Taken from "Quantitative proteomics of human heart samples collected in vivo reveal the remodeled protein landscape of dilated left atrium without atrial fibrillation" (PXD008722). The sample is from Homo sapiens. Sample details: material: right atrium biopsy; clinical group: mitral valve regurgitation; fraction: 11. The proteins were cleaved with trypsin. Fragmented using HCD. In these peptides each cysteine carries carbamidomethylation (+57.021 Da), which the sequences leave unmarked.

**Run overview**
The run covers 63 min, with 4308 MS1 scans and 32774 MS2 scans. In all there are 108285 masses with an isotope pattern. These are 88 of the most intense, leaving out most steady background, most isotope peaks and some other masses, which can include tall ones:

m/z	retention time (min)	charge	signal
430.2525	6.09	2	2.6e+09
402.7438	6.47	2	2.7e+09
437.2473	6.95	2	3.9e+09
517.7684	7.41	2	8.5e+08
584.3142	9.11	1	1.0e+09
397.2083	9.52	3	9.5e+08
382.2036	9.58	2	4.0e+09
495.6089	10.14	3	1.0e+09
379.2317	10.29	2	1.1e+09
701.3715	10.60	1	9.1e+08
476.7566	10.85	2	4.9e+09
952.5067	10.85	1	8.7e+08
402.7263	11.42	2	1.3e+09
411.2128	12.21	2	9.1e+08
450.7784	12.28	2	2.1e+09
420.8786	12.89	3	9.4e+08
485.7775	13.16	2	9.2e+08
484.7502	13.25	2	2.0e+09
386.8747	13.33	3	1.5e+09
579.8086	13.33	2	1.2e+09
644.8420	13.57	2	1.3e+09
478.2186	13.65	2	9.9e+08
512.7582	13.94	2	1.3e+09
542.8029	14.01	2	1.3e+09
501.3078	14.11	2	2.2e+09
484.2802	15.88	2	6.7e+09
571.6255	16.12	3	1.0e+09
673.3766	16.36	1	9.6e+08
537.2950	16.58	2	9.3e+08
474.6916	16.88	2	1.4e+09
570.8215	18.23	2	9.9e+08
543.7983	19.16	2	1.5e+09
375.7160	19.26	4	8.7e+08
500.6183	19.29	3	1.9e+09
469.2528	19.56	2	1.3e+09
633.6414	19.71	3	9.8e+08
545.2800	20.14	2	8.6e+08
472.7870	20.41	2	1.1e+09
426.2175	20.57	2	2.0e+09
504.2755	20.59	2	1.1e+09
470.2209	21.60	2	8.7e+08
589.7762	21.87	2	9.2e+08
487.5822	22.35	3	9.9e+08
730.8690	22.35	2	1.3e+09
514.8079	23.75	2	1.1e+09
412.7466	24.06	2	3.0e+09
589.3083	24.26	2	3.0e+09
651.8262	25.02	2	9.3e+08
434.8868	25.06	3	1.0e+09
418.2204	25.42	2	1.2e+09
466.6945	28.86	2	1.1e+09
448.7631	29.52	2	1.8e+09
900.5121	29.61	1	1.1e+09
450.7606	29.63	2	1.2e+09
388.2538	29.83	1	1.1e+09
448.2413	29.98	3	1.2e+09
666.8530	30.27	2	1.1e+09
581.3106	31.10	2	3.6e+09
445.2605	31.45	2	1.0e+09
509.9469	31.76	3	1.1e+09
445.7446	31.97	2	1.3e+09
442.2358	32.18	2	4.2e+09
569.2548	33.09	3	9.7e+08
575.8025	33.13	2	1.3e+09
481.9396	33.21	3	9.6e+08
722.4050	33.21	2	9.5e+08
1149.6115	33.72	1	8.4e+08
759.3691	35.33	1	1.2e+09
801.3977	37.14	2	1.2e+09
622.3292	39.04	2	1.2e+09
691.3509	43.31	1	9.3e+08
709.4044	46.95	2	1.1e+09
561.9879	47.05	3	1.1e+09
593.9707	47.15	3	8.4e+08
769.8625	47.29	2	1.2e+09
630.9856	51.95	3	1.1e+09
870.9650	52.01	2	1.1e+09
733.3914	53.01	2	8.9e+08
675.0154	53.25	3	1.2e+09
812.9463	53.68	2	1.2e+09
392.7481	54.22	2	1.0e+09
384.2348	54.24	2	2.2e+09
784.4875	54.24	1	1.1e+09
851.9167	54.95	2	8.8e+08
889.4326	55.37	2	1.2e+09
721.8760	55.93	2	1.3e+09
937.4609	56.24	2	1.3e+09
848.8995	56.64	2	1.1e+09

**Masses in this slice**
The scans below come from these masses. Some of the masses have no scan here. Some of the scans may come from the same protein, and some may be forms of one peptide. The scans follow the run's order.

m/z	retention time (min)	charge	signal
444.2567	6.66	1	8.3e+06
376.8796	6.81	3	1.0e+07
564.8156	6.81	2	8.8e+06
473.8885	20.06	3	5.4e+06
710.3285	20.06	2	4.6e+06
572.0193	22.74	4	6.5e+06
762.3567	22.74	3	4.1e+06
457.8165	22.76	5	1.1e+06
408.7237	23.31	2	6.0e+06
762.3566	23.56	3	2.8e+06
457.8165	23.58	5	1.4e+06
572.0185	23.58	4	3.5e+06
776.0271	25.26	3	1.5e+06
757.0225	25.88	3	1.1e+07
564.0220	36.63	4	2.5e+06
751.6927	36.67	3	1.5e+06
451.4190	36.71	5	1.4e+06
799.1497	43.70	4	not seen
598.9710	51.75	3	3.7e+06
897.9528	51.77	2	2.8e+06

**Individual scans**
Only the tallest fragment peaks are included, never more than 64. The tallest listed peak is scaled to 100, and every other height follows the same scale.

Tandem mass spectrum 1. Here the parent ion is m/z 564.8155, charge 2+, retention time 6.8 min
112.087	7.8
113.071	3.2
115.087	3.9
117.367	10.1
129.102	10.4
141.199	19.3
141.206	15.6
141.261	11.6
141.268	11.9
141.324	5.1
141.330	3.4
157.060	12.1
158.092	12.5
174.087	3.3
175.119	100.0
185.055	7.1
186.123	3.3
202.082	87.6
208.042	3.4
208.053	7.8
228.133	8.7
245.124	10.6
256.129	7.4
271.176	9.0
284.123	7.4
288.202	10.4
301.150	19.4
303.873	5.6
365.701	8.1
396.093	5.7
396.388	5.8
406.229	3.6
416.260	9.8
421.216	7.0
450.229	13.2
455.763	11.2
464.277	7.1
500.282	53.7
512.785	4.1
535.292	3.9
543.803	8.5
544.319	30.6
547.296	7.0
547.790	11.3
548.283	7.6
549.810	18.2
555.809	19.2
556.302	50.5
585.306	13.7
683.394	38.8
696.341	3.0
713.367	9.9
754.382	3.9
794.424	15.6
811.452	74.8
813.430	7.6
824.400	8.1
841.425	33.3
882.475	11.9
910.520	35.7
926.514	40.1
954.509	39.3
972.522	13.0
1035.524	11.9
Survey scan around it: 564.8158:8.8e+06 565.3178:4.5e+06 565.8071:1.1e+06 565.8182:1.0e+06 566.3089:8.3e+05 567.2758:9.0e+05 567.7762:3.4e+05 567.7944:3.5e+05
Assignment: SNVQRQQIR - 99%
Protein: Annexin A6 (ANXA6, P08133)
Fragment assignments:
112.09: Imm-R-NH3
158.09: y1-NH3
174.09: a2
175.12: y1
185.06: b2-NH3
202.08: b2
228.13: VQ internal
271.18: y2-NH3
284.12: b3-NH3
288.20: y2
301.15: b3
406.23: y6-NH3^2+
416.26: y3
421.22: b7^2+
455.76: y7-NH3^2+
464.28: y7^2+
512.79: y8-NH3^2+
544.32: y4
555.81: parent-H2O^2+
556.30: parent-NH3^2+
585.31: b5
683.39: y5-NH3
696.34: b6-NH3
713.37: b6
811.45: y6-NH3
813.43: a7
824.40: b7-NH3
841.43: b7
910.52: y7-NH3
926.51: a8
954.51: b8

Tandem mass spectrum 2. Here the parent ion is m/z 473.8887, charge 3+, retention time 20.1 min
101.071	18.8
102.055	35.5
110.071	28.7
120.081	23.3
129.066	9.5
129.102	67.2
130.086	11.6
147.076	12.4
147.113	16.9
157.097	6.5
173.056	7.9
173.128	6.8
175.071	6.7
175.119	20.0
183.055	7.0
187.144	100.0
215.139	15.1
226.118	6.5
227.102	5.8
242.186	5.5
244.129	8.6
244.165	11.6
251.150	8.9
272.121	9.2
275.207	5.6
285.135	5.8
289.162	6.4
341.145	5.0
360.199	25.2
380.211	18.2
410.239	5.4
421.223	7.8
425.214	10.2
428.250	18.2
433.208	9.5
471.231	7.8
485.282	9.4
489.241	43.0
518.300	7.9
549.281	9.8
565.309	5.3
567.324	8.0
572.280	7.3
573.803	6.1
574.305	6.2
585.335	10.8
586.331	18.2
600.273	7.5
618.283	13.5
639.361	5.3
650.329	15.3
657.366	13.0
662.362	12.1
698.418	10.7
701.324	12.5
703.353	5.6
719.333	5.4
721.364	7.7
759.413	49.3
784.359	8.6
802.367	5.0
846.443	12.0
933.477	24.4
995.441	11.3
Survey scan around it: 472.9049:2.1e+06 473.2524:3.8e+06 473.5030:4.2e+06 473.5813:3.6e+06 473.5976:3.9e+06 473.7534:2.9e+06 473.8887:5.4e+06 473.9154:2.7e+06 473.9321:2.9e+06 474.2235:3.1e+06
Assignment: SSIHFETEEANR - 99%
Protein: Unconventional myosin-XVIIIb (MYO18B, Q8IUG5)
Fragment assignments:
102.06: Imm-E
110.07: Imm-H
120.08: Imm-F
147.08: a2
175.07: b2
175.12: y1
289.16: y2
360.20: y3
425.21: b4
471.23: y4-H2O
489.24: y4
572.28: b5
600.27: y5-H2O
618.28: y5
701.32: b6
719.33: y6
784.36: b7-H2O
802.37: b7
995.44: y8
Probable second peptide in the scan: KQQISLATQM[+15.9949]VR, charge 3, m/z 473.60; its peaks: y3 421.22, y4 549.28, b5 585.34, y5 650.33, b6 698.42, y6 721.36

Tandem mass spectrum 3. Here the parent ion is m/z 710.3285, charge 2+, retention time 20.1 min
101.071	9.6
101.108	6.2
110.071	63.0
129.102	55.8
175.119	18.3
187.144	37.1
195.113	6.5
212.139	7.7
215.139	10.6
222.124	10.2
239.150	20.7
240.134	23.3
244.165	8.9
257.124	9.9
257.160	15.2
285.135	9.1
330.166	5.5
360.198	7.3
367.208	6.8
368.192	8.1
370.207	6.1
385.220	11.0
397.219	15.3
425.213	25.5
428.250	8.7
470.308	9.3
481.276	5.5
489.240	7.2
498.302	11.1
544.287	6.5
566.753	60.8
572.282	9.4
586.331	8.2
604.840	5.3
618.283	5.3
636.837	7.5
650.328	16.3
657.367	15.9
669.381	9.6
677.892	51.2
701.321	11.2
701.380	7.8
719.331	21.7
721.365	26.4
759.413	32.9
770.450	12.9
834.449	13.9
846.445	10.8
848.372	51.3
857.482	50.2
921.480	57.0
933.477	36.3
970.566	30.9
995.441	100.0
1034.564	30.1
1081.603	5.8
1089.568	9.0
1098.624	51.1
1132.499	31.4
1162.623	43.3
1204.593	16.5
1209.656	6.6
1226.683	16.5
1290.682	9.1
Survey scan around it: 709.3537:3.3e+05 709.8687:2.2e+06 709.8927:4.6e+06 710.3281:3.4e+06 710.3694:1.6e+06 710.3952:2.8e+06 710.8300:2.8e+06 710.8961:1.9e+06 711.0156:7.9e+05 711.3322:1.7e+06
Same neutral mass as scan 2, in a different charge state and at about the same time. Shared peaks include scan 2's b5, b6, y1, y3, y4, y5, y6 and y8.
Assignment: SSIHFETEEANR - 99%
Protein: Unconventional myosin-XVIIIb (MYO18B, Q8IUG5)
Fragment assignments:
110.07: Imm-H
175.12: y1
360.20: y3
397.22: a4
425.21: b4
489.24: y4
544.29: a5
566.75: y9^2+
572.28: b5
618.28: y5
701.32: b6
719.33: y6
848.37: y7
995.44: y8
1132.50: y9
Probable second peptide in the scan: KQQISLATQM[+15.9949]VR, charge 2, m/z 709.89; its peaks: b2 257.16, b3 385.22, b4 498.30, y5 650.33, y6 721.37, y7 834.45, y8 921.48, y9 1034.56, y10 1162.62, y11 1290.68

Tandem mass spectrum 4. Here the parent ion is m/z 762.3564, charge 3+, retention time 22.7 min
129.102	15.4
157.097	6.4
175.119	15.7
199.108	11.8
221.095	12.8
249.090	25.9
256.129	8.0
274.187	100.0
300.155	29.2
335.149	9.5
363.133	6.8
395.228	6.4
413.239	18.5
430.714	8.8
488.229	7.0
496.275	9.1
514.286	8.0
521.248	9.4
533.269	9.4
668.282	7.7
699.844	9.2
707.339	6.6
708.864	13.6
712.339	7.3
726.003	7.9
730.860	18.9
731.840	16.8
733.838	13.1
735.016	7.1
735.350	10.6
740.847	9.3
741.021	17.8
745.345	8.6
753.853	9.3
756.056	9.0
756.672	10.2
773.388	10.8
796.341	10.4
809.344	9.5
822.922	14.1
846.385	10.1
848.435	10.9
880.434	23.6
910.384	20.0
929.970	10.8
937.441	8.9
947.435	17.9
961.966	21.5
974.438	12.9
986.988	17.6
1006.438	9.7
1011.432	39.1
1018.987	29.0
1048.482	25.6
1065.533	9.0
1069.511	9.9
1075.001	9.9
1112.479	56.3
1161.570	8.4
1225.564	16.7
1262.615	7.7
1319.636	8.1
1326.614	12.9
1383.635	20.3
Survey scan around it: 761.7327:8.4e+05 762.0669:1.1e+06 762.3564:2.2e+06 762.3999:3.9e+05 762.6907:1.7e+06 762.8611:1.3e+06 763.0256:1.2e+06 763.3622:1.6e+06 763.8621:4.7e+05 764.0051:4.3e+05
Assignment: M[+15.9949]TNYDVEHTIKKEM[+15.9949]SGDVR - 99%
Protein: Annexin A6 (ANXA6, P08133)
Fragment assignments:
175.12: y1
221.10: a2
249.09: b2
274.19: y2
363.13: b3
533.27: y5
708.86: y12^2+
741.02: parent-CH4SO^3+
745.35: y7-CH4SO
756.67: parent-NH3^3+
773.39: y13^2+
809.34: y7
822.92: y14^2+
848.44: y15-CH4SO^2+
880.43: y15^2+
929.97: y16-CH4SO^2+
937.44: y8
961.97: y16^2+
986.99: y17-CH4SO^2+
1006.44: b17^2+
1018.99: y17^2+
1065.53: y9
1069.51: y18^2+

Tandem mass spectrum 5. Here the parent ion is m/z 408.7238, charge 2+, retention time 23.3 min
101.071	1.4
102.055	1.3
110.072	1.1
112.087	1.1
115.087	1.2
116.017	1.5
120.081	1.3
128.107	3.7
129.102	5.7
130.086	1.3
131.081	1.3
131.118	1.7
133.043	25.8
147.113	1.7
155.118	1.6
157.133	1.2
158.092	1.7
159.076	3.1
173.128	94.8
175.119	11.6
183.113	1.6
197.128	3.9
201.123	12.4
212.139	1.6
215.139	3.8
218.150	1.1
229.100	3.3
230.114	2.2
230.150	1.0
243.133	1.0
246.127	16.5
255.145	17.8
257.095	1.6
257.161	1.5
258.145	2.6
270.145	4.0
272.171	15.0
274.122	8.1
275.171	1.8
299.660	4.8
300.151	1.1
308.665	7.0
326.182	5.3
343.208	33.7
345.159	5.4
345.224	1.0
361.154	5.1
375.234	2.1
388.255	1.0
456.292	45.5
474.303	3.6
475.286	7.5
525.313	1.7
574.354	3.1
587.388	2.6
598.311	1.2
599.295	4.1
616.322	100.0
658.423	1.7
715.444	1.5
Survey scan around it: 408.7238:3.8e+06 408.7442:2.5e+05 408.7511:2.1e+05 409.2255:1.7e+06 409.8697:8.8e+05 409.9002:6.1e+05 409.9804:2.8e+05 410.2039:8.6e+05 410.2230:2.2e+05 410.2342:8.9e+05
Assignment: SLCLAPR - 99%
Protein: Protein Dok-7 (DOK7, Q18PE1)
Fragment assignments:
112.09: Imm-R-NH3
133.04: Imm-C(cam)
158.09: y1-NH3
173.13: a2
175.12: y1
183.11: b2-H2O
201.12: b2
246.13: LC-CO internal
255.15: y2-NH3
272.17: y2
274.12: LC internal
300.15: y5-NH3^2+
308.67: y5^2+
326.18: y3-NH3
343.21: y3
345.16: CLA internal
361.15: b3
456.29: y4
599.30: y5-NH3
616.32: y5

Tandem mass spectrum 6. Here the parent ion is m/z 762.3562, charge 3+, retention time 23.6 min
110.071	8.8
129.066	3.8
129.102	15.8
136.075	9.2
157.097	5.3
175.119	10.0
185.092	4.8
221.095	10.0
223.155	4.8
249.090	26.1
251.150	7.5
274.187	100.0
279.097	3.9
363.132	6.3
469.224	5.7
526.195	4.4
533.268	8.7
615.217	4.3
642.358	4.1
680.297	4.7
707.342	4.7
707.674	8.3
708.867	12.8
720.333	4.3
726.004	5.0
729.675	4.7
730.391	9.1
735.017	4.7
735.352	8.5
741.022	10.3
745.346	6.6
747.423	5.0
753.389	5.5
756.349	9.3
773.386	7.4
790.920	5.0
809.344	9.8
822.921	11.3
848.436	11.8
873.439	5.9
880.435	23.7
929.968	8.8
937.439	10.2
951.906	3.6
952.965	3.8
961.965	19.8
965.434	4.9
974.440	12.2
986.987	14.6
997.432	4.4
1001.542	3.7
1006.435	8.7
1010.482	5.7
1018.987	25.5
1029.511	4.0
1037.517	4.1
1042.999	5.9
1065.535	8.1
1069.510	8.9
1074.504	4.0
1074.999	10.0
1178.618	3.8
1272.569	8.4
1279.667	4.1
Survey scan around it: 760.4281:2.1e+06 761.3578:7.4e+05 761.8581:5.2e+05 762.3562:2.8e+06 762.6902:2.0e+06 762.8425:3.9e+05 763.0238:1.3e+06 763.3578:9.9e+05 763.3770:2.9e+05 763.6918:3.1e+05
Same precursor as scan 4. Recurring here: that scan's y9, y12^2+, y13^2+, y14^2+, y15^2+, y16^2+, y17^2+ and y18^2+.
Assignment: M[+15.9949]TNYDVEHTIKKEM[+15.9949]SGDVR - 99%
Protein: Annexin A6 (ANXA6, P08133)
Fragment assignments:
110.07: Imm-H
136.08: Imm-Y
175.12: y1
185.09: b2-CH4SO
221.10: a2
249.09: b2
274.19: y2
279.10: YD internal
363.13: b3
469.22: y8^2+
526.20: b4
533.27: y5
680.30: y6
708.87: y12^2+
741.02: parent-CH4SO^3+
745.35: y7-CH4SO
756.35: parent-H2O^3+
773.39: y13^2+
790.92: y14-CH4SO^2+
809.34: y7
822.92: y14^2+
848.44: y15-CH4SO^2+
873.44: y8-CH4SO
880.44: y15^2+
929.97: y16-CH4SO^2+
937.44: y8
952.97: y16-H2O^2+
961.97: y16^2+
986.99: y17-CH4SO^2+
997.43: b17-H2O^2+
1001.54: y9-CH4SO
1006.44: b17^2+
1010.48: y17-NH3^2+
1018.99: y17^2+
1037.52: y18-CH4SO^2+
1065.54: y9
1069.51: y18^2+
1178.62: y10
1279.67: y11

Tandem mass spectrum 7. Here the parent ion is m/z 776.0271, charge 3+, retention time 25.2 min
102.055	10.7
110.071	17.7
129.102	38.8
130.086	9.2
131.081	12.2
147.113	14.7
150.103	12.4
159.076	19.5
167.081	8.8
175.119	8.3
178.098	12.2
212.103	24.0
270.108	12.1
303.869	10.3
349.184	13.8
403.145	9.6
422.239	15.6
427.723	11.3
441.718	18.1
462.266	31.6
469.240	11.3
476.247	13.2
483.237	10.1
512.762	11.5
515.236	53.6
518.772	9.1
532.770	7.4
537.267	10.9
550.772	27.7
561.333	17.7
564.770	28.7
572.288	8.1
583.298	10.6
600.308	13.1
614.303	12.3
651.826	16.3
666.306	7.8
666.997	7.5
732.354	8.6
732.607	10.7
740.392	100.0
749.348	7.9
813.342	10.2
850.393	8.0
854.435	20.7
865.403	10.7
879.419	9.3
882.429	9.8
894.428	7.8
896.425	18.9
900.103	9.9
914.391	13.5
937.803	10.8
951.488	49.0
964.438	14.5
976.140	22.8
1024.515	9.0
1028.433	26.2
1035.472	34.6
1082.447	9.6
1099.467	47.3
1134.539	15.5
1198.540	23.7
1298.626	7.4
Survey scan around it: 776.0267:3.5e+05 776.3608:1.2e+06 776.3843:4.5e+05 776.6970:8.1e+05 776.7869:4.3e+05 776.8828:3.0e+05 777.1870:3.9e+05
Assignment: ASEDLKTHM[+15.9949]VVANTM[+15.9949]EDFQK - 99%
Protein: Bifunctional glutamate/proline--tRNA ligase (EPRS1, P07814)
Fragment assignments:
102.06: Imm-E
110.07: Imm-H
129.10: y1-H2O
130.09: y1-NH3
131.08: a2
147.11: y1
159.08: b2
270.11: b3-H2O
403.15: b4
422.24: y3
441.72: b8^2+
483.24: HM[+15.9949]VV internal
515.24: b9^2+
537.27: y4
564.77: b10^2+
614.30: b11^2+
666.31: y5
749.35: y6-CH4SO
813.34: y6
850.39: y7-CH4SO
854.44: a8
865.40: b8-NH3
882.43: b8
914.39: y7
964.44: y8-CH4SO
1028.43: y8
1035.47: y9-CH4SO
1082.45: y9-NH3
1099.47: y9
1134.54: y10-CH4SO
1198.54: y10
1298.63: b12

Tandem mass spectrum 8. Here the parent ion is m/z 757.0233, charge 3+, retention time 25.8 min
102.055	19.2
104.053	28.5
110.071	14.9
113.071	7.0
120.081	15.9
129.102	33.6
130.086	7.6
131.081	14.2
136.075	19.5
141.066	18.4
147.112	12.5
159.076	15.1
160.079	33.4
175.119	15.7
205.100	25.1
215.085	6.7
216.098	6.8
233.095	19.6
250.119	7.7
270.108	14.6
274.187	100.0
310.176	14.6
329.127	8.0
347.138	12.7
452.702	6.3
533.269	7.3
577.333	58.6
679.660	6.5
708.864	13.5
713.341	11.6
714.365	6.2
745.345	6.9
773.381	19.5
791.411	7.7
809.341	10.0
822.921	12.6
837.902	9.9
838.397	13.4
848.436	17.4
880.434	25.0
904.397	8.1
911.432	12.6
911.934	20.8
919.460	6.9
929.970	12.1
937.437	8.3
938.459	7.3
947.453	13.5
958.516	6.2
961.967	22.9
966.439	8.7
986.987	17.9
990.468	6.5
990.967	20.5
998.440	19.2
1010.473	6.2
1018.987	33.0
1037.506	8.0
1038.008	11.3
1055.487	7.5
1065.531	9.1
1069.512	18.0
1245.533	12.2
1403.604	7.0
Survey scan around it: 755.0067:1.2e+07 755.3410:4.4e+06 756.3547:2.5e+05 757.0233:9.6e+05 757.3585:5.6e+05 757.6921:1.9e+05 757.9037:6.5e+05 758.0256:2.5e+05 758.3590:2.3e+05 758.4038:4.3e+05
Relative to scan 6, this peptide measures about 16.00 Da lighter. Shared peaks include scan 6's y9, y12^2+, y13^2+, y14^2+, y15^2+, y16^2+, y17^2+ and y18^2+. Shifted by that mass, divided by the ion's charge: that scan's b2 to 233.10, b3 to 347.14, b17^2+ to 998.44.
Assignment: MTNYDVEHTIKKEM[+15.9949]SGDVR - 99%
Protein: Annexin A6 (ANXA6, P08133)
Fragment assignments:
102.06: Imm-E
104.05: Imm-M
110.07: Imm-H
136.08: Imm-Y
175.12: y1
205.10: a2
215.09: b2-H2O
216.10: TN internal
233.10: b2
274.19: y2
329.13: b3-H2O
347.14: b3
533.27: y5
679.66: y17^3+
708.86: y12^2+
713.34: y18^3+
745.35: y7-CH4SO
773.38: y13^2+
809.34: y7
822.92: y14^2+
848.44: y15-CH4SO^2+
880.43: y15^2+
929.97: y16-CH4SO^2+
937.44: y8
961.97: y16^2+
986.99: y17-CH4SO^2+
998.44: b17^2+
1010.47: y17-NH3^2+
1018.99: y17^2+
1037.51: y18-CH4SO^2+
1038.01: y18-CH4SO^2+ iso1
1065.53: y9
1069.51: y18^2+

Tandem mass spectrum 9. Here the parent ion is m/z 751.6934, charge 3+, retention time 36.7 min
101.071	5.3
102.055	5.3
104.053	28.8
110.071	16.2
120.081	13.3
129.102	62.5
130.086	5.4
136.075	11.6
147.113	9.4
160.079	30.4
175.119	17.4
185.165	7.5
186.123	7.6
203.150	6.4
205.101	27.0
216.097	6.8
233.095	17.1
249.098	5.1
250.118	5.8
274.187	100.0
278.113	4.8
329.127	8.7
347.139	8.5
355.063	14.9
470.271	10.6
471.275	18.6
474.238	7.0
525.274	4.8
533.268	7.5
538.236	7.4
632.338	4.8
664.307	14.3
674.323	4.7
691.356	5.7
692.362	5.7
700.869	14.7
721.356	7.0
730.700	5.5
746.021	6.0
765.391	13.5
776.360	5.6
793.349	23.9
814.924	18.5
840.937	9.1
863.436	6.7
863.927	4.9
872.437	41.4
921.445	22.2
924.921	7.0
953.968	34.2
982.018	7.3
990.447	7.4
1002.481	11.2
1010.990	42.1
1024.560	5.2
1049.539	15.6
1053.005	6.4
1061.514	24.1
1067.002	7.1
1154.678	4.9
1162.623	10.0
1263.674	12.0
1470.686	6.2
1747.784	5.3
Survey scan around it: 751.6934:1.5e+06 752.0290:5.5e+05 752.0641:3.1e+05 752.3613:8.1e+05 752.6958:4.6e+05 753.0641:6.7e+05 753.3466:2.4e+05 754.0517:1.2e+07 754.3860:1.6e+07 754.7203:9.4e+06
Against scan 8, the neutral mass is about 15.99 Da lighter. Recurring here: that scan's b2, b3, y1, y2 and y5. Shifted by that mass, divided by the ion's charge: scan 8's b17^2+ to 990.45, y7 to 793.35, y8 to 921.45, y9 to 1049.54, y12^2+ to 700.87.
Assignment: MTNYDVEHTIKKEMSGDVR - 99%
Protein: Annexin A6 (ANXA6, P08133)
Fragment assignments:
102.06: Imm-E
104.05: Imm-M
110.07: Imm-H
136.08: Imm-Y
175.12: y1
205.10: a2
216.10: TN internal
233.10: b2
250.12: NY-CO internal
274.19: y2
278.11: NY internal
329.13: b3-H2O
347.14: b3
525.27: y9^2+
533.27: y5
632.34: y11^2+
664.31: y6
692.36: y12-NH3^2+
700.87: y12^2+
746.02: parent-NH3^3+
765.39: y13^2+
793.35: y7
814.92: y14^2+
863.44: y15-H2O^2+
863.93: y15-NH3^2+
872.44: y15^2+
921.45: y8
953.97: y16^2+
990.45: b17^2+
1002.48: y17-NH3^2+
1010.99: y17^2+
1049.54: y9
1053.01: y18-NH3^2+
1061.51: y18^2+
1162.62: y10
1263.67: y11

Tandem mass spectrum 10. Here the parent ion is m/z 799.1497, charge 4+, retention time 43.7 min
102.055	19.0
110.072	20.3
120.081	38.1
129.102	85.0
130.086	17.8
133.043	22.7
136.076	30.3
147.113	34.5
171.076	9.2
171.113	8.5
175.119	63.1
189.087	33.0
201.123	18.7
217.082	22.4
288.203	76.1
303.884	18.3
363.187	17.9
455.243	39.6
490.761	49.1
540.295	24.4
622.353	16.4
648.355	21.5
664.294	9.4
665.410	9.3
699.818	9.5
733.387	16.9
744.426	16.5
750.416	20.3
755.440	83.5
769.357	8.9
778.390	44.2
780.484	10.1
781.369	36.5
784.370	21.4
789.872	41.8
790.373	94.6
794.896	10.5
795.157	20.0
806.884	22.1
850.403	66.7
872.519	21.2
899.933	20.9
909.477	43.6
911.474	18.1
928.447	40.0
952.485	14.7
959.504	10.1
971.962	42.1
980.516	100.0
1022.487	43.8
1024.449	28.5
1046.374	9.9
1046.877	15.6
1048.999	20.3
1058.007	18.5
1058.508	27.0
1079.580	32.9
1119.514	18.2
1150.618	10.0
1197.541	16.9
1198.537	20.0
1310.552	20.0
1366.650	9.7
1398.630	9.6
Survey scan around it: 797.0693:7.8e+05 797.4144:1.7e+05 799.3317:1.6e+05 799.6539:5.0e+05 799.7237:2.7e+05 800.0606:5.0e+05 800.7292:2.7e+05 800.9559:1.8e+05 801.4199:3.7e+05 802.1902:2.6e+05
Assignment: RPQAVIEDAVATSGVSTLSSTVSHDSQSAHR - 90%
Protein: Mitogen-activated protein kinase kinase kinase 5 (MAP3K5, Q99683)
Fragment assignments:
102.06: Imm-E
110.07: Imm-H
175.12: y1
455.24: b8^2+
490.76: b9^2+
540.30: b10^2+
665.41: b6
699.82: y13^2+
794.90: parent-NH3^4+
806.88: y15^2+
850.40: y16^2+
899.93: y17^2+
909.48: b8
928.45: y18^2+
971.96: y19^2+
980.52: b9
1022.49: y20^2+
1024.45: y9
1049.00: y21-H2O^2+
1058.01: y21^2+
1058.51: y21^2+ iso1
1079.58: b10
1150.62: b11
1398.63: y13

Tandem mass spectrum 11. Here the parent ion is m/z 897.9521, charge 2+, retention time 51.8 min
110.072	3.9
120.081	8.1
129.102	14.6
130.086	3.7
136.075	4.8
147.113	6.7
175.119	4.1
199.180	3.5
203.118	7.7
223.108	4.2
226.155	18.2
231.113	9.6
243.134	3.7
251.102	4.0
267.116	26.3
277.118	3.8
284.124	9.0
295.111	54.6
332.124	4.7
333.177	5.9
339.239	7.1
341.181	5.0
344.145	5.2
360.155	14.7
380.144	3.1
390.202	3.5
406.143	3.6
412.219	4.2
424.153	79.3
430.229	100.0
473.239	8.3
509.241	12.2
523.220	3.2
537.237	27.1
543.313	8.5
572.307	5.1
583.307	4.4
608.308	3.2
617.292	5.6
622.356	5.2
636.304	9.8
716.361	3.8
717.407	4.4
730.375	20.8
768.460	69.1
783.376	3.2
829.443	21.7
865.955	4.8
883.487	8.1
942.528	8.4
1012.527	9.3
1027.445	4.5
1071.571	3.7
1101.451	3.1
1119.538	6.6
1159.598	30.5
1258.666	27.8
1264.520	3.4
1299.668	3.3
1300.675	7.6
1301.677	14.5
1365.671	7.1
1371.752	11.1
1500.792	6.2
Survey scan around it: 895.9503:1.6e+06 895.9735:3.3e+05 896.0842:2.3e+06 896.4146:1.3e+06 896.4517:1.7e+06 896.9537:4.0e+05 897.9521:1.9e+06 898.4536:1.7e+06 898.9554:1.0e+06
Assignment: M[+15.9949]FEIVFEDPKIPGEK - 99%
Protein: Bifunctional glutamate/proline--tRNA ligase (EPRS1, P07814)
Fragment assignments:
120.08: Imm-F
129.10: y1-H2O
130.09: y1-NH3
147.11: y1
226.16: PK internal
231.11: b2-CH4SO
243.13: EI internal
267.12: a2
277.12: FE internal
284.12: PGE internal
295.11: b2
333.18: y3
339.24: PKI internal
341.18: DPK internal
360.16: b3-CH4SO
390.20: FEI internal
406.14: b3-H2O
412.22: y4-H2O
424.15: b3
430.23: y4
473.24: b4-CH4SO
509.24: a4
537.24: b4
543.31: y5
572.31: b5-CH4SO
608.31: a5
622.36: PKIPGE internal
636.30: b5
768.46: y7
783.38: b6
865.96: parent-CH4SO^2+
883.49: y8
1012.53: y9
1027.45: b8
1159.60: y10
1258.67: y11
1301.68: b11-CH4SO
1365.67: b11
1371.75: y12
1500.79: y13

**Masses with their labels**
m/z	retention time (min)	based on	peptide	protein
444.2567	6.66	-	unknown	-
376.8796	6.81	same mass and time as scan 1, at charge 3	SNVQRQQIR	ANXA6
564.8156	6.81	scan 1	SNVQRQQIR	ANXA6
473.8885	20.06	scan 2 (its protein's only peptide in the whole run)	SSIHFETEEANR	MYO18B (rests on one peptide)
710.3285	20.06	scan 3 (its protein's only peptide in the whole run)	SSIHFETEEANR	MYO18B (rests on one peptide)
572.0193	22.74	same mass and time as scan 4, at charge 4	M[+15.9949]TNYDVEHTIKKEM[+15.9949]SGDVR	ANXA6
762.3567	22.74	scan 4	M[+15.9949]TNYDVEHTIKKEM[+15.9949]SGDVR	ANXA6
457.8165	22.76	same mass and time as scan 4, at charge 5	M[+15.9949]TNYDVEHTIKKEM[+15.9949]SGDVR	ANXA6
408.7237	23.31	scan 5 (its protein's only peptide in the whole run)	SLCLAPR	DOK7 (rests on one peptide)
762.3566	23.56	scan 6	M[+15.9949]TNYDVEHTIKKEM[+15.9949]SGDVR	ANXA6
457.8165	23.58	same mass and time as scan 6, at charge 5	M[+15.9949]TNYDVEHTIKKEM[+15.9949]SGDVR	ANXA6
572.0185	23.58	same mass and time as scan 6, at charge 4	M[+15.9949]TNYDVEHTIKKEM[+15.9949]SGDVR	ANXA6
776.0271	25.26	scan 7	ASEDLKTHM[+15.9949]VVANTM[+15.9949]EDFQK	EPRS1
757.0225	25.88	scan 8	MTNYDVEHTIKKEM[+15.9949]SGDVR	ANXA6
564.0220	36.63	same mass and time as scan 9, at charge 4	MTNYDVEHTIKKEMSGDVR	ANXA6
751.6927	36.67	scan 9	MTNYDVEHTIKKEMSGDVR	ANXA6
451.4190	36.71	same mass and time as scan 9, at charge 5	MTNYDVEHTIKKEMSGDVR	ANXA6
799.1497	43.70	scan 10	RPQAVIEDAVATSGVSTLSSTVSHDSQSAHR	MAP3K5
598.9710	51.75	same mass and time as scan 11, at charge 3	M[+15.9949]FEIVFEDPKIPGEK	EPRS1
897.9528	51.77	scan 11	M[+15.9949]FEIVFEDPKIPGEK	EPRS1

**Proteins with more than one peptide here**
- Scans 1, 4, 6, 8 and 9: 2 peptides of Annexin A6 (ANXA6, P08133). These scans cover residues 394-402 and 569-587 of its 673 residues.
- Scans 7 and 11: 2 peptides of Bifunctional glutamate/proline--tRNA ligase (EPRS1, P07814). These scans cover residues 1251-1265 and 1416-1435 of its 1512 residues.